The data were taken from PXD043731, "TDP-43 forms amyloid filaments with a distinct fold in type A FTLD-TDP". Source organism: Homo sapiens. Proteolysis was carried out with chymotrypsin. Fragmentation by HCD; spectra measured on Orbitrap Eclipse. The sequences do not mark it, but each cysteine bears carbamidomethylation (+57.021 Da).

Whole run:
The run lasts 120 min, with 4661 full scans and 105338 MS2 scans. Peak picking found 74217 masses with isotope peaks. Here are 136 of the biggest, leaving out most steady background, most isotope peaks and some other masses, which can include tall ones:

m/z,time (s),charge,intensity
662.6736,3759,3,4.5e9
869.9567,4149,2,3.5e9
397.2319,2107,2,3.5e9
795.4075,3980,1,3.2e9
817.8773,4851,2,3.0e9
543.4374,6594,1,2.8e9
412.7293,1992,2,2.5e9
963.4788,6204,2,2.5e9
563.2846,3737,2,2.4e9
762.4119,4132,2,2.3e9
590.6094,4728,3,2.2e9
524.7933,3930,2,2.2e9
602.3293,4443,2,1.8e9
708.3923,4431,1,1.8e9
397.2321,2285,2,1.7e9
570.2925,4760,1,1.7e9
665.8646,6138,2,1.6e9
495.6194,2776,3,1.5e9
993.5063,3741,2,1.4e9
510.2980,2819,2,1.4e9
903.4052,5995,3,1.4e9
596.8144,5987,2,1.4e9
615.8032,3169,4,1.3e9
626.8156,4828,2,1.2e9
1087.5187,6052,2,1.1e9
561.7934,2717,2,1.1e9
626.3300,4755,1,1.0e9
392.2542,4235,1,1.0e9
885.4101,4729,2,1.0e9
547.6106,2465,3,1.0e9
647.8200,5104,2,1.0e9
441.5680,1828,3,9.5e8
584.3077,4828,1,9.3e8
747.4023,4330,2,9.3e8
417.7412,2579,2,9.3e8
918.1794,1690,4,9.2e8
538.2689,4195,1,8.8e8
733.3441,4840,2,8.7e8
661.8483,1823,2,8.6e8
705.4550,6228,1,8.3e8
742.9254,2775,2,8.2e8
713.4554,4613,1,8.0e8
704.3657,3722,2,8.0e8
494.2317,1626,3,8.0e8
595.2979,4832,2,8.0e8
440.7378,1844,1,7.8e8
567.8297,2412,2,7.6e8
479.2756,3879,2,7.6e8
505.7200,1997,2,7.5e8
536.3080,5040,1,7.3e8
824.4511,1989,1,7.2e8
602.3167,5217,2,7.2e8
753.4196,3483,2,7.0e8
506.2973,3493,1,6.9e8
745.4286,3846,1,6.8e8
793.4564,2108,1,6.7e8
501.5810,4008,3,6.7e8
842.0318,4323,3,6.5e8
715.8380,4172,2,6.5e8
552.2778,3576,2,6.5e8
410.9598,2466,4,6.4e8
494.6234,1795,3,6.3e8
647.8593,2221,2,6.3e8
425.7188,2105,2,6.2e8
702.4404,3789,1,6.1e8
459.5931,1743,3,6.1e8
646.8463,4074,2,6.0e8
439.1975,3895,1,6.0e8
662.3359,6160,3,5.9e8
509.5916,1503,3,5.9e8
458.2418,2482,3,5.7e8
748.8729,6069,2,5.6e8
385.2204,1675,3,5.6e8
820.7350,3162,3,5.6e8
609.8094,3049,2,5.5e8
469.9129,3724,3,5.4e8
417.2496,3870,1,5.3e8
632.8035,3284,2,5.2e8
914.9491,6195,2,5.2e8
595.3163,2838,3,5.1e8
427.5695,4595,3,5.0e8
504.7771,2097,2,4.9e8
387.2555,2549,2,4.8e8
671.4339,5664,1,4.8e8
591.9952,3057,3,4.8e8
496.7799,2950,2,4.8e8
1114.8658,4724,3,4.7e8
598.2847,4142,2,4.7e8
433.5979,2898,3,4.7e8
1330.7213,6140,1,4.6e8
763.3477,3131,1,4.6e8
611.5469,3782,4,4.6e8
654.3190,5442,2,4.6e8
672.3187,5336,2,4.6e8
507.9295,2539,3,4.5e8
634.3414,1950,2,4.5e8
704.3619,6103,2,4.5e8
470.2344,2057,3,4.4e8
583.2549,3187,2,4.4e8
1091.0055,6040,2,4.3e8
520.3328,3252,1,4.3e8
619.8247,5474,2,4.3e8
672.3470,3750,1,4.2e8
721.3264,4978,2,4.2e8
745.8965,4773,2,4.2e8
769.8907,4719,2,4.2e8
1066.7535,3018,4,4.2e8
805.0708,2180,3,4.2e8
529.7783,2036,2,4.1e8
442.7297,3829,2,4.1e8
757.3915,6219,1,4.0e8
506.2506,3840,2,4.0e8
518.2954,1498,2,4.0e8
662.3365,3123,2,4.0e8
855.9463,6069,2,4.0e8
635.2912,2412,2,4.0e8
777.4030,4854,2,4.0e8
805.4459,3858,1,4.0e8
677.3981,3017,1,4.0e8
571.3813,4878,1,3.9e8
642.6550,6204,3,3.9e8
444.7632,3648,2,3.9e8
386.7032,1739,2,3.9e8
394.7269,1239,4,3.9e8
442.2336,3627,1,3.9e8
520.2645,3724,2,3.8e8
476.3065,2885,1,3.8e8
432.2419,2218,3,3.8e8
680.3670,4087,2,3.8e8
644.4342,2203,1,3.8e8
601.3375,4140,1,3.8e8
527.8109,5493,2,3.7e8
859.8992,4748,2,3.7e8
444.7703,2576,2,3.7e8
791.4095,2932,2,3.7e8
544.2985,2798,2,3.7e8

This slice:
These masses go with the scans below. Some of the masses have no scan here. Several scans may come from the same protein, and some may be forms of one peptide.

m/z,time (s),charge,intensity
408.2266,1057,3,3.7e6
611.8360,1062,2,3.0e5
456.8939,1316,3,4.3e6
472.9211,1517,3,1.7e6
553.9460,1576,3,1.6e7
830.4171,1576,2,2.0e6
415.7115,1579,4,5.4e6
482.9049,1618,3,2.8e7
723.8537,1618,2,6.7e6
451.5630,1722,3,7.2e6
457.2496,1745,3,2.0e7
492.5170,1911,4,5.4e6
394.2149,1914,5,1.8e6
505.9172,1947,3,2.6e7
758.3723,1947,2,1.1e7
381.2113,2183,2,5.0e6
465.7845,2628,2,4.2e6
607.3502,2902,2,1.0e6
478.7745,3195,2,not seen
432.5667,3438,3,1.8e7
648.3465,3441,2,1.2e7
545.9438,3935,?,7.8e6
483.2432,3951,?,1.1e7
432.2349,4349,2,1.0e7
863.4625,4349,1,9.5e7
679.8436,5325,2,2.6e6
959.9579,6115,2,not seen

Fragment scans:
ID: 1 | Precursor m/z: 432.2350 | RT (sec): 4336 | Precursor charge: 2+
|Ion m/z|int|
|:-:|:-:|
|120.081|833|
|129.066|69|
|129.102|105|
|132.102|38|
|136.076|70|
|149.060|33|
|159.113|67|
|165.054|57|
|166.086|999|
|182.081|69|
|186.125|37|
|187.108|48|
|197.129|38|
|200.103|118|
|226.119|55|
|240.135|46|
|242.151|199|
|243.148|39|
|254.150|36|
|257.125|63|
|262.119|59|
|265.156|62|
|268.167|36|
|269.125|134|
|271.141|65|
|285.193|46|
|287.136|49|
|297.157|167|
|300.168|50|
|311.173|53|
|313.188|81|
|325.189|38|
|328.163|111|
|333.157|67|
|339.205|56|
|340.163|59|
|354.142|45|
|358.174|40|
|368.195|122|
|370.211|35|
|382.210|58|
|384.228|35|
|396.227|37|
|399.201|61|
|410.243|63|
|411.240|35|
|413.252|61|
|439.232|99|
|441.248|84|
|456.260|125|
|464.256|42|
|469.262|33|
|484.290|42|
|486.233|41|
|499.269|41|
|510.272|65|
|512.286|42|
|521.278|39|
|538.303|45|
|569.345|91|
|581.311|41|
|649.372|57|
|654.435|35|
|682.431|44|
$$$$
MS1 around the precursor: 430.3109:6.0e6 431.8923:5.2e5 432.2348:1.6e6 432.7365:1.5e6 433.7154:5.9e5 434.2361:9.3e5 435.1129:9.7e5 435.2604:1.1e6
Ranking:
1. GAIAGAASVF 0.99
Source protein: Tricarboxylate transport protein, mitochondrial (SLC25A1, P53007)
Peak annotations:
- 166.086: y1
- 120.081: imm(F)
- 242.151: b3
- 200.103: AGA internal
- 441.248: b6
- 313.188: b4
- 129.066: b2
- 159.113: SV-CO internal
- 271.141: AGAA internal
- 265.156: y2
- 413.252: a6
- 287.136: GAAS internal
- 187.108: SV internal
- 285.193: a4
- 512.286: b7
- 484.290: a7
- 581.311: b8-H2O
- 370.211: b5

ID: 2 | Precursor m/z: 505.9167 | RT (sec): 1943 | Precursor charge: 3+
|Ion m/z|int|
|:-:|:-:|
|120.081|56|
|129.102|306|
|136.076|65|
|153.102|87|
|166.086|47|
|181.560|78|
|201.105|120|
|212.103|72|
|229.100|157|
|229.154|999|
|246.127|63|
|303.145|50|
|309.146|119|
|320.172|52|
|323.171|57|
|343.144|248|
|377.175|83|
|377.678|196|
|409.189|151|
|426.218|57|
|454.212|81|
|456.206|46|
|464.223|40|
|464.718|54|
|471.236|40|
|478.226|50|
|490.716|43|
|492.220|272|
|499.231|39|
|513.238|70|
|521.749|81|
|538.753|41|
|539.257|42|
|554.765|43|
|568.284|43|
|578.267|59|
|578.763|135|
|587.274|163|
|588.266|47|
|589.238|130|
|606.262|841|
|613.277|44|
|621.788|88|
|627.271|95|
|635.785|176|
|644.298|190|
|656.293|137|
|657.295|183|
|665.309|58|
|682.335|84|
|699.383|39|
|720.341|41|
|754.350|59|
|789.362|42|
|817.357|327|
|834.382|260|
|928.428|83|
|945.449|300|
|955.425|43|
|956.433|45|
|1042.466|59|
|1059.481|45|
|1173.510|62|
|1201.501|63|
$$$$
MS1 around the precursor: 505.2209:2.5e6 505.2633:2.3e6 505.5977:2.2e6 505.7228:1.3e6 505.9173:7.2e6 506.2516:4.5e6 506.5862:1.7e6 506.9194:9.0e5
Ranking:
1. YRGDNPNKPMNPL 0.99
Source protein: Tricarboxylate transport protein, mitochondrial (SLC25A1, P53007)
Peak annotations:
- 229.154: y2
- 606.262: b5
- 817.357: b7
- 945.449: b8
- 492.220: b4
- 343.144: PMN internal
- 644.298: b11^2
- 635.785: b11-NH3^2
- 587.274: b10^2
- 229.100: PM internal
- 578.763: b10-NH3^2
- 589.238: b5-NH3
- 201.105: PM-CO internal
- 682.335: PNKPMN internal
- 928.428: b8-NH3
- 212.103: NP internal
- 513.238: b9-NH3^2
- 136.076: imm(Y)
- 578.267: b10-H2O^2
- 464.718: b8-NH3^2
- 320.172: b2
- 303.145: b2-NH3
- 789.362: a7
- 471.236: NKPM internal
- 464.223: b8-H2O^2
- 699.383: y6

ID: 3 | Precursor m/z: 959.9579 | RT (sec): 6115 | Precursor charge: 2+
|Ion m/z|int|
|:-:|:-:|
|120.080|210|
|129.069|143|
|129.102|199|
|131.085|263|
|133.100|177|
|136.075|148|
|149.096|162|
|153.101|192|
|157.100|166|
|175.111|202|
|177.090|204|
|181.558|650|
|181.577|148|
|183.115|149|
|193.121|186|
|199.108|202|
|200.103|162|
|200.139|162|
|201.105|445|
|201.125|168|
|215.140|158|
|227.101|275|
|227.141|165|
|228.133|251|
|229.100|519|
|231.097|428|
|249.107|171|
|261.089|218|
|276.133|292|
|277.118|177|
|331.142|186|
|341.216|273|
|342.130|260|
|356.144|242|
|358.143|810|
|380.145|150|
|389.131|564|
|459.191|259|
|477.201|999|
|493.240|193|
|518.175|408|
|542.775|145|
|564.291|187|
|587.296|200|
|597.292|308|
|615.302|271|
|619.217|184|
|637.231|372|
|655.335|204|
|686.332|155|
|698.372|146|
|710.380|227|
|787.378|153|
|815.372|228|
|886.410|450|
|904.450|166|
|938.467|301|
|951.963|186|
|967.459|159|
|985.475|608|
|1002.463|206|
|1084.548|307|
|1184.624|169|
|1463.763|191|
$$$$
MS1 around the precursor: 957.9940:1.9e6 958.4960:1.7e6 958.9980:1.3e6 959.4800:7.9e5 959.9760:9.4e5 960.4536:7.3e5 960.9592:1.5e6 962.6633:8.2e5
Ranking:
1. CGLGAGVAEAVVVVCPMET 0.99
Source protein: Tricarboxylate transport protein, mitochondrial (SLC25A1, P53007)
Peak annotations:
- 477.201: y4
- 358.143: PME internal
- 985.475: b11
- 389.131: CPM internal
- 886.410: b10
- 231.097: y2-H2O
- 518.175: CPME internal
- 637.231: y5
- 1084.548: b12
- 615.302: b7
- 459.191: y4-H2O
- 228.133: GLG internal
- 815.372: b9
- 587.296: a7
- 331.142: b3
- 619.217: y5-H2O
- 249.107: y2
- 967.459: b11-H2O
- 686.332: b8
- 787.378: a9
- 380.145: y3

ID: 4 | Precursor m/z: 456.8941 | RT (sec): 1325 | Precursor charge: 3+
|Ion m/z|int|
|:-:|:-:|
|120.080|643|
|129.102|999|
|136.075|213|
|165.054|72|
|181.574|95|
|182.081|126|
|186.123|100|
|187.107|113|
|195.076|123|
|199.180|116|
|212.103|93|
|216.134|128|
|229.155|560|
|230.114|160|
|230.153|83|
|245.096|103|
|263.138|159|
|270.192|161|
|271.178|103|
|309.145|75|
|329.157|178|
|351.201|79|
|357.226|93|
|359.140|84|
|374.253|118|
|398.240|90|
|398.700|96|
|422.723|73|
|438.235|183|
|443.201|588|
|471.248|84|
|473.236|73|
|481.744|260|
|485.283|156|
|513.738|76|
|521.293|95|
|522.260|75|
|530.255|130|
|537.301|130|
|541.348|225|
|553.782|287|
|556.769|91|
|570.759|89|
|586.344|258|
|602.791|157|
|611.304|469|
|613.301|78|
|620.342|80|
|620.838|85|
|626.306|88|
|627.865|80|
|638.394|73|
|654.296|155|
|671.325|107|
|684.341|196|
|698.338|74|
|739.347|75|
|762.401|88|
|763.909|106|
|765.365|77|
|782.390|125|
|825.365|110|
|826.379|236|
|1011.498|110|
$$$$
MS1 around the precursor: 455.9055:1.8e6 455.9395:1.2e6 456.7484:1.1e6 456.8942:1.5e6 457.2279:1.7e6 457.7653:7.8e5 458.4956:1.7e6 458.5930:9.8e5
Compared with scan 2, this peptide measures about 147.07 Da lighter. The peaks in common include that scan's y2. Shifted by that mass, divided by the ion's charge: that scan's b10^2 to 513.738 (b9^2 here), b11^2 to 570.759 (b10^2 here).
Ranking:
1. RGDNPNKPM[Oxidation]NPL 0.99
Source protein: Tricarboxylate transport protein, mitochondrial (SLC25A1, P53007)
Peak annotations:
- 443.201: b4
- 229.155: y2
- 329.157: b3
- 654.296: b6
- 782.390: b7
- 570.759: b10^2
- 765.365: b7-NH3
- 513.738: b9^2

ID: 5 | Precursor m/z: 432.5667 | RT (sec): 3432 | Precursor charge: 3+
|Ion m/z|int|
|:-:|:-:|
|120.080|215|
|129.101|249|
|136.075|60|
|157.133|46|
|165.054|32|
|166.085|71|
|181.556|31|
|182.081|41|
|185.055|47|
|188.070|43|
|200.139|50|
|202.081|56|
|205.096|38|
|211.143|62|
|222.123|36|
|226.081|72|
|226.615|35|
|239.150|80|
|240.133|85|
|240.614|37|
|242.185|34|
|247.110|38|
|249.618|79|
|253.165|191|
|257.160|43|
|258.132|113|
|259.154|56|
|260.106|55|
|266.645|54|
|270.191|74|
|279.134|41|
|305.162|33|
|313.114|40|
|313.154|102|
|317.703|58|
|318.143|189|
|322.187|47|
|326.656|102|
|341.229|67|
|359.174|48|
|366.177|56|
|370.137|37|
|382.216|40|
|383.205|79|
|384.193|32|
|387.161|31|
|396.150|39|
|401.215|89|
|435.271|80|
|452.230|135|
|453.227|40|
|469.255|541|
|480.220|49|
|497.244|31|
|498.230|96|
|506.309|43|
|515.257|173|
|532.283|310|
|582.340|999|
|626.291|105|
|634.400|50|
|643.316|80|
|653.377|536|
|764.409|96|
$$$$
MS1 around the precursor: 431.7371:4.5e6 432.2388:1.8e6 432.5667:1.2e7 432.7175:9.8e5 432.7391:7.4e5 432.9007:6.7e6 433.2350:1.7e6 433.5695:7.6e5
Ranking:
1. KQGSNQAIRFF 0.99
Source protein: Tricarboxylate transport protein, mitochondrial (SLC25A1, P53007)
Peak annotations:
- 582.340: y4
- 469.255: y3
- 653.377: y5
- 120.080: b2-H2O^2
- 515.257: b5
- 452.230: y3-NH3
- 258.132: b5^2
- 626.291: b6-NH3
- 313.154: y2
- 764.409: y6-NH3
- 498.230: b5-NH3
- 401.215: b4
- 240.133: b2-NH3
- 643.316: b6
- 239.150: b2-H2O
- 249.618: b5-NH3^2
- 383.205: b4-H2O
- 270.191: IR internal
- 166.085: y1
- 341.229: AIR internal
- 202.081: SN internal
- 257.160: b2
- 226.615: y3-NH3^2
- 387.161: QGSN internal
- 497.244: b5-H2O

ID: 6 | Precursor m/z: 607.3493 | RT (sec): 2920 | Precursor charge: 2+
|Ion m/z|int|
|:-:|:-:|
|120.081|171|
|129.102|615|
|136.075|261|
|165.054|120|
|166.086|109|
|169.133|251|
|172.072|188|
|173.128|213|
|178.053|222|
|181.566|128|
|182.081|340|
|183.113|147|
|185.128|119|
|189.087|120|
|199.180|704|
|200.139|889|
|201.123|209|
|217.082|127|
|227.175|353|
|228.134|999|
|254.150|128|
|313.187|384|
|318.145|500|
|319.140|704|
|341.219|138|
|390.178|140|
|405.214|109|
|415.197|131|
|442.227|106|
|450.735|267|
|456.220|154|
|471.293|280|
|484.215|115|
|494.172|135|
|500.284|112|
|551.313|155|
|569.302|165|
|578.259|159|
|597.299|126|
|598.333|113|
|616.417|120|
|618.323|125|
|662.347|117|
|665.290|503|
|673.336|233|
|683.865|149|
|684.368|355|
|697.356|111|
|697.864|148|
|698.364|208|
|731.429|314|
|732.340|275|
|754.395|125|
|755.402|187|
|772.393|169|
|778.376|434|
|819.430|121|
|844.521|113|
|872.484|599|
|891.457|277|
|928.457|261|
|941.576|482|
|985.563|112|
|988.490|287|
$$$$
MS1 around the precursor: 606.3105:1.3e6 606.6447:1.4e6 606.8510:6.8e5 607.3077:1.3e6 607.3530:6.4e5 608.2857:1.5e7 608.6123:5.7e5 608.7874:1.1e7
Ranking:
1. GNTPLDVIKTR 0.85
Source protein: Tricarboxylate transport protein, mitochondrial (SLC25A1, P53007)
Peak annotations:
- 941.576: y8
- 731.429: y6
- 471.293: y8^2
- 172.072: b2
- 616.417: y5
- 598.333: p-H2O^2
- 844.521: y7
- 697.356: b7

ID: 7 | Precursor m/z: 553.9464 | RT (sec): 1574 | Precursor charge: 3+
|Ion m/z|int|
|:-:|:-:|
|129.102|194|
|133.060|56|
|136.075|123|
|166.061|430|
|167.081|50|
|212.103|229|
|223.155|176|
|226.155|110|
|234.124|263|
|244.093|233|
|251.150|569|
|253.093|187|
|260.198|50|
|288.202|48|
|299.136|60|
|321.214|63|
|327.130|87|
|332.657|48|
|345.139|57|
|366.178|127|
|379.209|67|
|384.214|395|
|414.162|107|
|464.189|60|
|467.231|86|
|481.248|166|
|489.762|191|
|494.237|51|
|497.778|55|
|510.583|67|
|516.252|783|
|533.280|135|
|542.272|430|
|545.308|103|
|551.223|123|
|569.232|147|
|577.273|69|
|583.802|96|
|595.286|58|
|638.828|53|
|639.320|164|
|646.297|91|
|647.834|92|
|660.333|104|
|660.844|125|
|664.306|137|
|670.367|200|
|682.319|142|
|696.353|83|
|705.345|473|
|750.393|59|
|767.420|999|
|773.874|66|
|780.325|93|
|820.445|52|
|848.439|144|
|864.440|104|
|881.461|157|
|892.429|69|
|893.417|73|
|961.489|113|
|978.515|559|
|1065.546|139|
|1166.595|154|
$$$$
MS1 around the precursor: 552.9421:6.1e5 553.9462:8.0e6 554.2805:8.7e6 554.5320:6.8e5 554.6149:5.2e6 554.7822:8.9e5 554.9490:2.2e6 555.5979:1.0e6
Ranking:
1. IHDQTSPNPKYRGF 0.99
Source protein: Tricarboxylate transport protein, mitochondrial (SLC25A1, P53007)
Peak annotations:
- 767.420: y6
- 516.252: y13^3
- 251.150: b2
- 978.515: y8
- 705.345: y12^2
- 542.272: y4
- 384.214: y6^2
- 244.093: DQ internal
- 212.103: PN internal
- 670.367: y5
- 489.762: y8^2
- 253.093: HD internal
- 223.155: a2
- 481.248: y8-NH3^2
- 639.320: y11-NH3^2
- 881.461: y7
- 1166.595: y10
- 682.319: b6
- 1065.546: y9
- 664.306: b6-H2O
- 533.280: y9^2
- 366.178: b3
- 136.075: imm(Y)
- 961.489: y8-NH3
- 226.155: PK internal
- 864.440: y7-NH3
- 583.802: y10^2
- 647.834: y11^2
- 327.130: DQT-H2O internal
- 893.417: b8
- 577.273: b5-H2O
- 379.209: y3
- 773.874: y13^2
- 299.136: SPN internal
- 750.393: y6-NH3
- 595.286: b5
- 345.139: DQT internal
- 638.828: y11-H2O^2
- 494.237: b4
- 332.657: b6-H2O^2

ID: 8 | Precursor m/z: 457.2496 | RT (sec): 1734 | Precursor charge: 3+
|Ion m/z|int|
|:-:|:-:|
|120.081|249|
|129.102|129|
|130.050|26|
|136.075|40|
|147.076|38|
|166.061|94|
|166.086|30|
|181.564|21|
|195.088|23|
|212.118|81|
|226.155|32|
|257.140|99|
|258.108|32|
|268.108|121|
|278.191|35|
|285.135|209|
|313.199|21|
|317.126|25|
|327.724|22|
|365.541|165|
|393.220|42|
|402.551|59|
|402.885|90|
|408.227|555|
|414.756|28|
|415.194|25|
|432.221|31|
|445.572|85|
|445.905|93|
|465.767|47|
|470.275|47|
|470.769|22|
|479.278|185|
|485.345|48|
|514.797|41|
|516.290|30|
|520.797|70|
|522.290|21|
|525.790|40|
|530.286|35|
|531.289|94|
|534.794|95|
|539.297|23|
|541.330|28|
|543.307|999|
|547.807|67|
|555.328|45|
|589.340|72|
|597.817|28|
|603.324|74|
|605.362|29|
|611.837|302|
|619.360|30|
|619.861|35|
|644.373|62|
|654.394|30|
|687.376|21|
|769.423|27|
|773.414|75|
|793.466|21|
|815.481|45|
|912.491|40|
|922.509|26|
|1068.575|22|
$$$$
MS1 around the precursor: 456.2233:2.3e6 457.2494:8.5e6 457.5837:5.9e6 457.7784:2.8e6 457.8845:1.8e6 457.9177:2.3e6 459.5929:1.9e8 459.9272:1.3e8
Ranking:
1. FHGVREIVREQ 0.99
Source protein: Tricarboxylate transport protein, mitochondrial (SLC25A1, P53007)
Peak annotations:
- 543.307: y9^2
- 408.227: y10^3
- 611.837: y10^2
- 120.081: imm(F)
- 285.135: b2
- 257.140: a2
- 534.794: y9-NH3^2
- 531.289: y4
- 773.414: y6
- 644.373: y5
- 514.797: y8^2
- 912.491: y7-NH3
- 147.076: y1
- 258.108: y2-H2O
- 432.221: y3
- 130.050: y1-NH3
- 415.194: y3-NH3
- 539.297: b9-NH3^2
- 195.088: HG internal
- 1068.575: y9-NH3
- 313.199: GVR internal

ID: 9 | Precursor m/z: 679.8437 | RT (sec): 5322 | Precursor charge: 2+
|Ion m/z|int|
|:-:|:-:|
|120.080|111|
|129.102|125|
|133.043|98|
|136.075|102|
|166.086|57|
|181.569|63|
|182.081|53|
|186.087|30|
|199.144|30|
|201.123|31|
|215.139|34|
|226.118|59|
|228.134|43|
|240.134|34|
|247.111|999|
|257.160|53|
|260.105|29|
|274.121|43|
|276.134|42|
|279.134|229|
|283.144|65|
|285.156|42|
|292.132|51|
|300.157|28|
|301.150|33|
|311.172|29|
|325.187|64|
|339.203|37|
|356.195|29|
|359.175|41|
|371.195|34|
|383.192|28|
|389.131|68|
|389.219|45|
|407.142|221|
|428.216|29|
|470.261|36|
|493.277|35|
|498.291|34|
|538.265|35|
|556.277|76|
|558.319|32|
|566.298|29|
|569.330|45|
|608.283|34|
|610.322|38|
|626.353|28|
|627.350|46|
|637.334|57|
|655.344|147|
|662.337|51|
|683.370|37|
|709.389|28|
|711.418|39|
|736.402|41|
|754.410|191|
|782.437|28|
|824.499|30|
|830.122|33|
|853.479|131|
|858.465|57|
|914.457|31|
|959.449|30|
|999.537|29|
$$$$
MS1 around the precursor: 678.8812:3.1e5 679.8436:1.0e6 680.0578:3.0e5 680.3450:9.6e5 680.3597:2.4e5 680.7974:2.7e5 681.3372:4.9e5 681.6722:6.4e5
Ranking:
1. GAGVAEAVVVVCPM 0.99
Source protein: Tricarboxylate transport protein, mitochondrial (SLC25A1, P53007)
Peak annotations:
- 247.111: y2
- 407.142: y3
- 754.410: b9
- 655.344: b8
- 853.479: b10
- 133.043: imm(C(cam))
- 556.277: b7
- 389.131: y3-H2O
- 637.334: b8-H2O
- 257.160: a4
- 627.350: a8
- 228.134: AGV internal
- 285.156: b4
- 359.175: VVC internal
- 736.402: b9-H2O
- 538.265: b7-H2O
- 371.195: VAEA internal
- 199.144: VV internal
- 186.087: b3
- 356.195: b5
- 260.105: VC internal
- 300.157: VAE internal

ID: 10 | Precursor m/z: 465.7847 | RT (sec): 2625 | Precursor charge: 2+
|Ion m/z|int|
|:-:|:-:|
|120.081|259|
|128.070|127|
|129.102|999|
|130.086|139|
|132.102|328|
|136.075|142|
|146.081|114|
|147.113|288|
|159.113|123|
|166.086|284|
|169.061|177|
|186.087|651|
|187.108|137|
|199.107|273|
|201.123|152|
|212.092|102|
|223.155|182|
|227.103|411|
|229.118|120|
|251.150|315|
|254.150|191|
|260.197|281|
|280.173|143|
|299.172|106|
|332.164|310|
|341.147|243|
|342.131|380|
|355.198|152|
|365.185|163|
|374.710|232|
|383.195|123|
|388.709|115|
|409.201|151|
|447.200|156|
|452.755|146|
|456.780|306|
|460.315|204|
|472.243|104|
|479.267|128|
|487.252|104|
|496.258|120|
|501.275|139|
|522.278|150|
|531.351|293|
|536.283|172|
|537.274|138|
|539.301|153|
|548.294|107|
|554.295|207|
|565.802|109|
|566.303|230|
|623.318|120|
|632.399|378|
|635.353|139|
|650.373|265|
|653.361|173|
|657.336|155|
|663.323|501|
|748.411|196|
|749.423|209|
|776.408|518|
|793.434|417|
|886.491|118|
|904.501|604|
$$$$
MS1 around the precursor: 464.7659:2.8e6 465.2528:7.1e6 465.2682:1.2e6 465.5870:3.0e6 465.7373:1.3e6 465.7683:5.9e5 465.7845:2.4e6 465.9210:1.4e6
Ranking:
1. QGLTATVLK 0.99
Source protein: Tricarboxylate transport protein, mitochondrial (SLC25A1, P53007)
Peak annotations:
- 129.102: y1-H2O
- 186.087: b2
- 632.399: y6
- 456.780: p-H2O^2
- 531.351: y5
- 147.113: y1
- 260.197: y2
- 554.295: b6-H2O
- 460.315: y4
- 169.061: b2-NH3
- 653.361: b7-H2O
- 130.086: y1-NH3
- 383.195: b4-NH3
- 299.172: b3

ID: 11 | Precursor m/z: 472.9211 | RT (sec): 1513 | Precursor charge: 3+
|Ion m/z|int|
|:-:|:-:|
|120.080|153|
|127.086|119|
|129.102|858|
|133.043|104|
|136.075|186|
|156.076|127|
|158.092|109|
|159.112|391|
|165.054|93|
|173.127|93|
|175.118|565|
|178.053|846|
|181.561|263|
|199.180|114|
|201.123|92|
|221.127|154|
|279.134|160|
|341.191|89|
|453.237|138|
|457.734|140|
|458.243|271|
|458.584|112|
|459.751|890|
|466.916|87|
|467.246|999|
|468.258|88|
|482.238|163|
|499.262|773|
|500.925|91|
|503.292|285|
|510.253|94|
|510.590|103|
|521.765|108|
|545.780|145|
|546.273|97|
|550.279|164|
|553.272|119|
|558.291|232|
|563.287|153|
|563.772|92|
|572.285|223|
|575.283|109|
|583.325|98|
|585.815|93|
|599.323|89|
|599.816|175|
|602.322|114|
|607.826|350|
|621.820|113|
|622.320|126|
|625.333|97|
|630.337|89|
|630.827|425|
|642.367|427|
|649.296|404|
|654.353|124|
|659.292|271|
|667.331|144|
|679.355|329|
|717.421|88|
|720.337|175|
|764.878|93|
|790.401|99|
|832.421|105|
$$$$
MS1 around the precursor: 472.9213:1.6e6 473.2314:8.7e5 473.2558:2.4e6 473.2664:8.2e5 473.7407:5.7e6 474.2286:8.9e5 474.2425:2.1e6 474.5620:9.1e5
Ranking:
1. RGIGDCVRQTVR 0.99
Source protein: Tricarboxylate transport protein, mitochondrial (SLC25A1, P53007)
Peak annotations:
- 467.246: p-NH3^3
- 459.751: y7^2
- 499.262: b5
- 175.118: y1
- 642.367: y5-NH3
- 630.827: y11^2
- 503.292: y4
- 659.292: b6
- 572.285: b10^2
- 482.238: b5-NH3
- 563.287: b10-H2O^2
- 545.780: y9^2
- 457.734: b8^2
- 622.320: y11-NH3^2
- 602.322: y10^2
- 621.820: b11^2
- 158.092: y1-NH3
- 521.765: b9^2
- 133.043: imm(C(cam))
- 173.127: TV-CO internal
- 201.123: TV internal
- 563.772: b10-NH3^2
- 466.916: p-H2O^3

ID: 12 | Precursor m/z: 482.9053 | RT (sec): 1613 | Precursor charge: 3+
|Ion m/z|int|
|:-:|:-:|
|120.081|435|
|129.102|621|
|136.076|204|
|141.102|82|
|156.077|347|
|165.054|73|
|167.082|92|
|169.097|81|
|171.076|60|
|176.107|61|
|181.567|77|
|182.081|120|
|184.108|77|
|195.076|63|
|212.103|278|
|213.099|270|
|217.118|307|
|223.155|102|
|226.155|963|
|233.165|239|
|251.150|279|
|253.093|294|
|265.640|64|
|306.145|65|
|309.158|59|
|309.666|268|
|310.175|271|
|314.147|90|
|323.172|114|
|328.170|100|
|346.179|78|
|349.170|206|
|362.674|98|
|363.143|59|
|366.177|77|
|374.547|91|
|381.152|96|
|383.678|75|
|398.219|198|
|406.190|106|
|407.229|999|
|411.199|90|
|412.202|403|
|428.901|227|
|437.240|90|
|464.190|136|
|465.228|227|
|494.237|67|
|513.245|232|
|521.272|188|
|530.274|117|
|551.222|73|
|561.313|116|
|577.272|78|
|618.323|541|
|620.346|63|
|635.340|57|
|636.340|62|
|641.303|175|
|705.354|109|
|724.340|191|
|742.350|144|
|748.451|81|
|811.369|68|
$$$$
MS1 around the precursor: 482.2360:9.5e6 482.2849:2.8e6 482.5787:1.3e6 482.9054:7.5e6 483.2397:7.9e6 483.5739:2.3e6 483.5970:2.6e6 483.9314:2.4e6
Ranking:
1. FIHDQTSPNPKY 0.99
Source protein: Tricarboxylate transport protein, mitochondrial (SLC25A1, P53007)
Peak annotations:
- 407.229: y3
- 618.323: y5
- 120.081: imm(F)
- 310.175: y2
- 309.666: y5^2
- 233.165: a2
- 513.245: b4
- 136.076: imm(Y)
- 398.219: b3
- 724.340: b6-H2O
- 521.272: y4
- 641.303: b5
- 742.350: b6
- 182.081: y1
- 705.354: y6
- 406.190: b7-H2O^2
- 362.674: b6-H2O^2
- 381.152: HDQ internal
- 366.177: IHD internal
- 811.369: b7-H2O
- 494.237: IHDQ internal
- 309.158: PNP internal

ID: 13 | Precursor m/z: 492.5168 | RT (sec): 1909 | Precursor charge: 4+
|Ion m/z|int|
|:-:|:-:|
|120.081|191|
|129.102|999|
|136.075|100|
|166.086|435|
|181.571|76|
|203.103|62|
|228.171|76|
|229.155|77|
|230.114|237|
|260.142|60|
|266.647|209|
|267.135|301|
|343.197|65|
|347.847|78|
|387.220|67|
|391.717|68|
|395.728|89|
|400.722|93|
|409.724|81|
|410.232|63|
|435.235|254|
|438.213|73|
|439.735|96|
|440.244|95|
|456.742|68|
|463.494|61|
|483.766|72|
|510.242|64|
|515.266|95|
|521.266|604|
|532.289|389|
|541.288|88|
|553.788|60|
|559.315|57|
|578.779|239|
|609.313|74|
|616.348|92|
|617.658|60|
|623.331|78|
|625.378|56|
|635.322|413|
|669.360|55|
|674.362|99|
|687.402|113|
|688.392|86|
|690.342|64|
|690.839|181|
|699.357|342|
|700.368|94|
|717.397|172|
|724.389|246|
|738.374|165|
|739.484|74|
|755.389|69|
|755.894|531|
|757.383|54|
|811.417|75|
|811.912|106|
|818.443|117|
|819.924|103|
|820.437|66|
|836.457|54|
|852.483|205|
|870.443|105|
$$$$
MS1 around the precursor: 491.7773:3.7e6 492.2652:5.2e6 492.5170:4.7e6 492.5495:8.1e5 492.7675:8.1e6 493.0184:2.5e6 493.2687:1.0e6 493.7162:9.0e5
Ranking:
1. VKTQLQLDERSHPPRY 0.99
Source protein: Tricarboxylate transport protein, mitochondrial (SLC25A1, P53007)
Peak annotations:
- 521.266: y8^2
- 755.894: y12^2
- 635.322: y10^2
- 532.289: y4
- 699.357: y11^2
- 435.235: y3
- 578.779: y9^2
- 230.114: TQ internal
- 266.647: y4^2
- 690.839: y11-NH3^2
- 738.374: y6-H2O
- 811.912: y13-NH3^2+i
- 870.443: y14^2
- 819.924: y13^2
- 136.075: imm(Y)
- 515.266: y4-NH3
- 623.331: y15^3
- 347.847: y8^3
- 228.171: b2
- 811.417: y13-NH3^2
- 456.742: y7^2
- 343.197: TQL internal
- 510.242: ERSH internal
- 690.342: y11-H2O^2

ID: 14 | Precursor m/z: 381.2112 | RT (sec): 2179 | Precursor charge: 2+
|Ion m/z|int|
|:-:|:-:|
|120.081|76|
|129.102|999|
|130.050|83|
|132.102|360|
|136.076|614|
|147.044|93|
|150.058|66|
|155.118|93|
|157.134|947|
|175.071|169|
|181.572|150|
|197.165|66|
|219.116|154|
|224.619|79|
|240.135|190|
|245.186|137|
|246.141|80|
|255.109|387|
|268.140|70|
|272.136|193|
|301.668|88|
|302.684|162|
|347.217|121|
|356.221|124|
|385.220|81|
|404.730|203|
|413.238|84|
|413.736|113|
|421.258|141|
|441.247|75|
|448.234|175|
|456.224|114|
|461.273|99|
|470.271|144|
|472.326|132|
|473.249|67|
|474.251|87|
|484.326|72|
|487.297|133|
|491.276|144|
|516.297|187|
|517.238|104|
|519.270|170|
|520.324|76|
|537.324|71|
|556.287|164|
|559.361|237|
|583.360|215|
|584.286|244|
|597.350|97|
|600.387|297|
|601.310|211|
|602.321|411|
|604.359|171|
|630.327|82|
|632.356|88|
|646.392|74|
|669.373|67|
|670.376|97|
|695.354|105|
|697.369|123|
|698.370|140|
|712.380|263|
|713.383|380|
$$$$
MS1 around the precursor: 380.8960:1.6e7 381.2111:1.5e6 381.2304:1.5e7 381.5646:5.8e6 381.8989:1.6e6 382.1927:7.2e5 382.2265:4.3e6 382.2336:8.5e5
Ranking:
1. DSTRGLL 0.25
2. DSSRALL 0.10
The fragments do not clearly separate these candidates.
Source protein: Tricarboxylate transport protein, mitochondrial (SLC25A1, P53007), if the peptide is right
Peak annotations for the first candidate:
- 132.102: y1
- 559.361: y5
- 175.071: a2
- 245.186: y2
- 517.238: b5
- 630.327: b6
- 646.392: y6

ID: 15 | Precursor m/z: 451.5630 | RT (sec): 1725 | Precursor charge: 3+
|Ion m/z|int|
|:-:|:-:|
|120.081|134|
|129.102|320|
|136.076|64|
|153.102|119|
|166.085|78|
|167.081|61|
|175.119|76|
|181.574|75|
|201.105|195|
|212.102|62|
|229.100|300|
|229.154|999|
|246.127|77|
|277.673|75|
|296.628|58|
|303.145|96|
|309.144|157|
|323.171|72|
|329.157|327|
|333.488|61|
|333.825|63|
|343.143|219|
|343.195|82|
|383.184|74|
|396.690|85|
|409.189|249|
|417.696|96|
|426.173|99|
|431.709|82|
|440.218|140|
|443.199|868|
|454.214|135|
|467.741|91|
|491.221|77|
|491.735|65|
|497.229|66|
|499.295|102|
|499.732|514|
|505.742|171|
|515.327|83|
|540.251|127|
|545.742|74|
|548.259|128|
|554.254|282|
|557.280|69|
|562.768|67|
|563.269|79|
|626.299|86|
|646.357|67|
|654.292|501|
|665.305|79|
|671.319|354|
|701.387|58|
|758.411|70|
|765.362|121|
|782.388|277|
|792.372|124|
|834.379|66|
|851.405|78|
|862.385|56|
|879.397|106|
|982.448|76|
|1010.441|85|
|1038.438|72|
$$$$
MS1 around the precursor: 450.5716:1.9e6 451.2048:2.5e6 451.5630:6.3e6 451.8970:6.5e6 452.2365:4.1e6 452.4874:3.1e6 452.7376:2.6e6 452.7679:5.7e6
Against scan 4, the neutral mass is about 15.99 Da lighter. The peaks in common include scan 4's b3, b4, b6, b7 and y2. Shifted by that mass, divided by the ion's charge: scan 4's b9^2 to 505.742, b10^2 to 562.768.
Ranking:
1. RGDNPNKPMNPL 0.99
Source protein: Tricarboxylate transport protein, mitochondrial (SLC25A1, P53007)
Peak annotations:
- 229.154: y2
- 443.199: b4
- 654.292: b6
- 329.157: b3
- 229.100: PM internal
- 782.388: b7
- 343.143: PMN internal
- 201.105: PM-CO internal
- 505.742: b9^2
- 440.218: b8^2
- 540.251: b5
- 765.362: b7-NH3
- 426.173: b4-NH3
- 626.299: a6
- 343.195: y3
- 431.709: b8-NH3^2
- 563.269: b10^2+i
- 383.184: b7-NH3^2
- 562.768: b10^2
- 497.229: b9-NH3^2
- 212.102: NP internal

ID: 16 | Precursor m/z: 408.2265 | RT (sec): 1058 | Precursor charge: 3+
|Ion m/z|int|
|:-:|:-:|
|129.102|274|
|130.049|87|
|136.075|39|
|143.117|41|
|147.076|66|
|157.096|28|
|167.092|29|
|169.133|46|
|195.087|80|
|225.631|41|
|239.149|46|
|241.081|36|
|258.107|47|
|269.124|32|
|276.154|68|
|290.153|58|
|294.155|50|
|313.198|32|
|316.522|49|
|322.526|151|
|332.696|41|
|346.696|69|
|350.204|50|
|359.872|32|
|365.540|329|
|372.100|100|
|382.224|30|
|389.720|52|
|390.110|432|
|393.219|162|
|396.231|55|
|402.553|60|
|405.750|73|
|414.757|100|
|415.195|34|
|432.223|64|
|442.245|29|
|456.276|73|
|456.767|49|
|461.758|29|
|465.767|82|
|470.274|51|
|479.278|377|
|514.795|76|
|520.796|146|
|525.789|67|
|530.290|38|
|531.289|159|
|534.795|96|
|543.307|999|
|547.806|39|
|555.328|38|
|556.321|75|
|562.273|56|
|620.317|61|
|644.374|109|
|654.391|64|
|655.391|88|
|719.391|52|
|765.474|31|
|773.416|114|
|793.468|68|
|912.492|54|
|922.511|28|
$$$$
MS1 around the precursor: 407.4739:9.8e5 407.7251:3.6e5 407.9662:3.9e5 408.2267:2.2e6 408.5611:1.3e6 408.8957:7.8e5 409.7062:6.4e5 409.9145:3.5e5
Against scan 8, this peptide measures about 147.07 Da lighter. The peaks in common include that scan's y1, y3, y4, y5, y6, y8^2 and y9^2.
Ranking:
1. HGVREIVREQ 0.99
Source protein: Tricarboxylate transport protein, mitochondrial (SLC25A1, P53007)
Peak annotations:
- 543.307: y9^2
- 129.102: GV-CO internal
- 531.289: y4
- 773.416: y6
- 644.374: y5
- 534.795: y9-NH3^2
- 130.049: y1-NH3
- 465.767: b8-NH3^2
- 195.087: b2
- 514.795: y8^2
- 346.696: b6^2
- 147.076: y1
- 432.223: y3
- 402.553: p-NH3^3
- 290.153: b5^2
- 562.273: b5-NH3
- 396.231: b7^2
- 912.492: y7-NH3
- 294.155: b3
- 258.107: y2-H2O
- 225.631: b4^2
- 530.290: b9-NH3^2
- 415.195: y3-NH3
- 313.198: GVR internal
- 167.092: a2
- 442.245: GVRE internal
- 157.096: GV internal

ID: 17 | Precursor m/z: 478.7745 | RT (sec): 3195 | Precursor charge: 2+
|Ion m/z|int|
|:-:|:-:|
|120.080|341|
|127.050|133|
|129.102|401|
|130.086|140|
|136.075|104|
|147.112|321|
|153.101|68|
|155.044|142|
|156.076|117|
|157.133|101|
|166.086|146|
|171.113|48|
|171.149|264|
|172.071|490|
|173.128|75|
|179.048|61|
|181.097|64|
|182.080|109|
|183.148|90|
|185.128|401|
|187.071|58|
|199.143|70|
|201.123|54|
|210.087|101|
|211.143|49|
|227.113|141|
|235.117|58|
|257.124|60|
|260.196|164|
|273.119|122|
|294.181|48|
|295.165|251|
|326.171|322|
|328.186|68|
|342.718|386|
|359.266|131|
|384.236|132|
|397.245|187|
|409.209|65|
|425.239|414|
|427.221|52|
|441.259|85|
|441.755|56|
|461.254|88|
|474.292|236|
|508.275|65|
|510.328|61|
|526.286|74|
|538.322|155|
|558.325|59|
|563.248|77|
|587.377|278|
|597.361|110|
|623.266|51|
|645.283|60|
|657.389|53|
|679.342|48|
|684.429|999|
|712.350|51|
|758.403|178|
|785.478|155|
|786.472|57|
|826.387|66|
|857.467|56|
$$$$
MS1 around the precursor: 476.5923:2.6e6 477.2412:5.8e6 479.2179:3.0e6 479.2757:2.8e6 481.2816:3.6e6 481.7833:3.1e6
Against scan 6, the neutral mass is about 257.15 Da lighter. The peaks in common include that scan's b2. Shifted by that mass, divided by the ion's charge: scan 6's y5 to 359.266 (y3 here), y7 to 587.377 (y5 here), y8 to 684.429 (y6 here), y8^2 to 342.718 (y6^2 here).
Ranking:
1. GNTPLDVIK 0.99
Source protein: Tricarboxylate transport protein, mitochondrial (SLC25A1, P53007)
Peak annotations:
- 684.429: y6
- 172.071: b2
- 425.239: PLDV internal
- 129.102: y1-H2O
- 342.718: y6^2
- 326.171: PLD internal
- 147.112: y1
- 587.377: y5
- 474.292: y4
- 260.196: y2
- 785.478: y7
- 538.322: PLDVI internal
- 155.044: b2-NH3
- 130.086: y1-NH3
- 384.236: y7-H2O^2
- 359.266: y3
- 273.119: b3
- 183.148: PL-CO internal
- 441.259: y8-H2O^2
- 328.186: LDV internal
- 441.755: y8-NH3^2
- 427.221: TPLD internal
- 211.143: PL internal
- 679.342: b7-H2O

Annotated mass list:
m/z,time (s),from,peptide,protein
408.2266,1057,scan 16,HGVREIVREQ,SLC25A1
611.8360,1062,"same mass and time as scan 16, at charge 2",HGVREIVREQ,SLC25A1
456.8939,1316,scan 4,RGDNPNKPM[Oxidation]NPL,SLC25A1
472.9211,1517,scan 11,RGIGDCVRQTVR,SLC25A1
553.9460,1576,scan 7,IHDQTSPNPKYRGF,SLC25A1
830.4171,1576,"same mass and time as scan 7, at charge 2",IHDQTSPNPKYRGF,SLC25A1
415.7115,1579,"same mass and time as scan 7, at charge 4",IHDQTSPNPKYRGF,SLC25A1
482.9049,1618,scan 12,FIHDQTSPNPKY,SLC25A1
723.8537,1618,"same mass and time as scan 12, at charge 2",FIHDQTSPNPKY,SLC25A1
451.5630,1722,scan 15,RGDNPNKPMNPL,SLC25A1
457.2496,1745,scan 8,FHGVREIVREQ,SLC25A1
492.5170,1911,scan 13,VKTQLQLDERSHPPRY,SLC25A1
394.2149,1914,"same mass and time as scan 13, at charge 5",VKTQLQLDERSHPPRY,SLC25A1
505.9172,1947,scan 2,YRGDNPNKPMNPL,SLC25A1
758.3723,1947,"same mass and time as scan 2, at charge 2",YRGDNPNKPMNPL,SLC25A1
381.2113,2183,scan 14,DSTRGLL (only a guess),"SLC25A1, if the peptide is right"
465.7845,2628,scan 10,QGLTATVLK,SLC25A1
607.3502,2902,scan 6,GNTPLDVIKTR,SLC25A1
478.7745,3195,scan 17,GNTPLDVIK,SLC25A1
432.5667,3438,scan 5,KQGSNQAIRFF,SLC25A1
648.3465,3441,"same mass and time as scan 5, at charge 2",KQGSNQAIRFF,SLC25A1
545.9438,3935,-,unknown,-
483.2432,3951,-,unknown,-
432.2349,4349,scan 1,GAIAGAASVF,SLC25A1
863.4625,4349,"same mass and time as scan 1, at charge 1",GAIAGAASVF,SLC25A1
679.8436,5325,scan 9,GAGVAEAVVVVCPM,SLC25A1
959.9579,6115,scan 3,CGLGAGVAEAVVVVCPMET,SLC25A1

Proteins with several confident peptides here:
- Scans 1, 2, 3, 4, 5, 6, 7, 8, 9, 10, 11, 12, 13, 15, 16 and 17: 15 peptides of Tricarboxylate transport protein, mitochondrial (SLC25A1, P53007). These scans cover residues 49-76, 127-145, 150-175, 182-200, 209-221 and 227-247 of its 311 residues. Scan 14 may belong here too.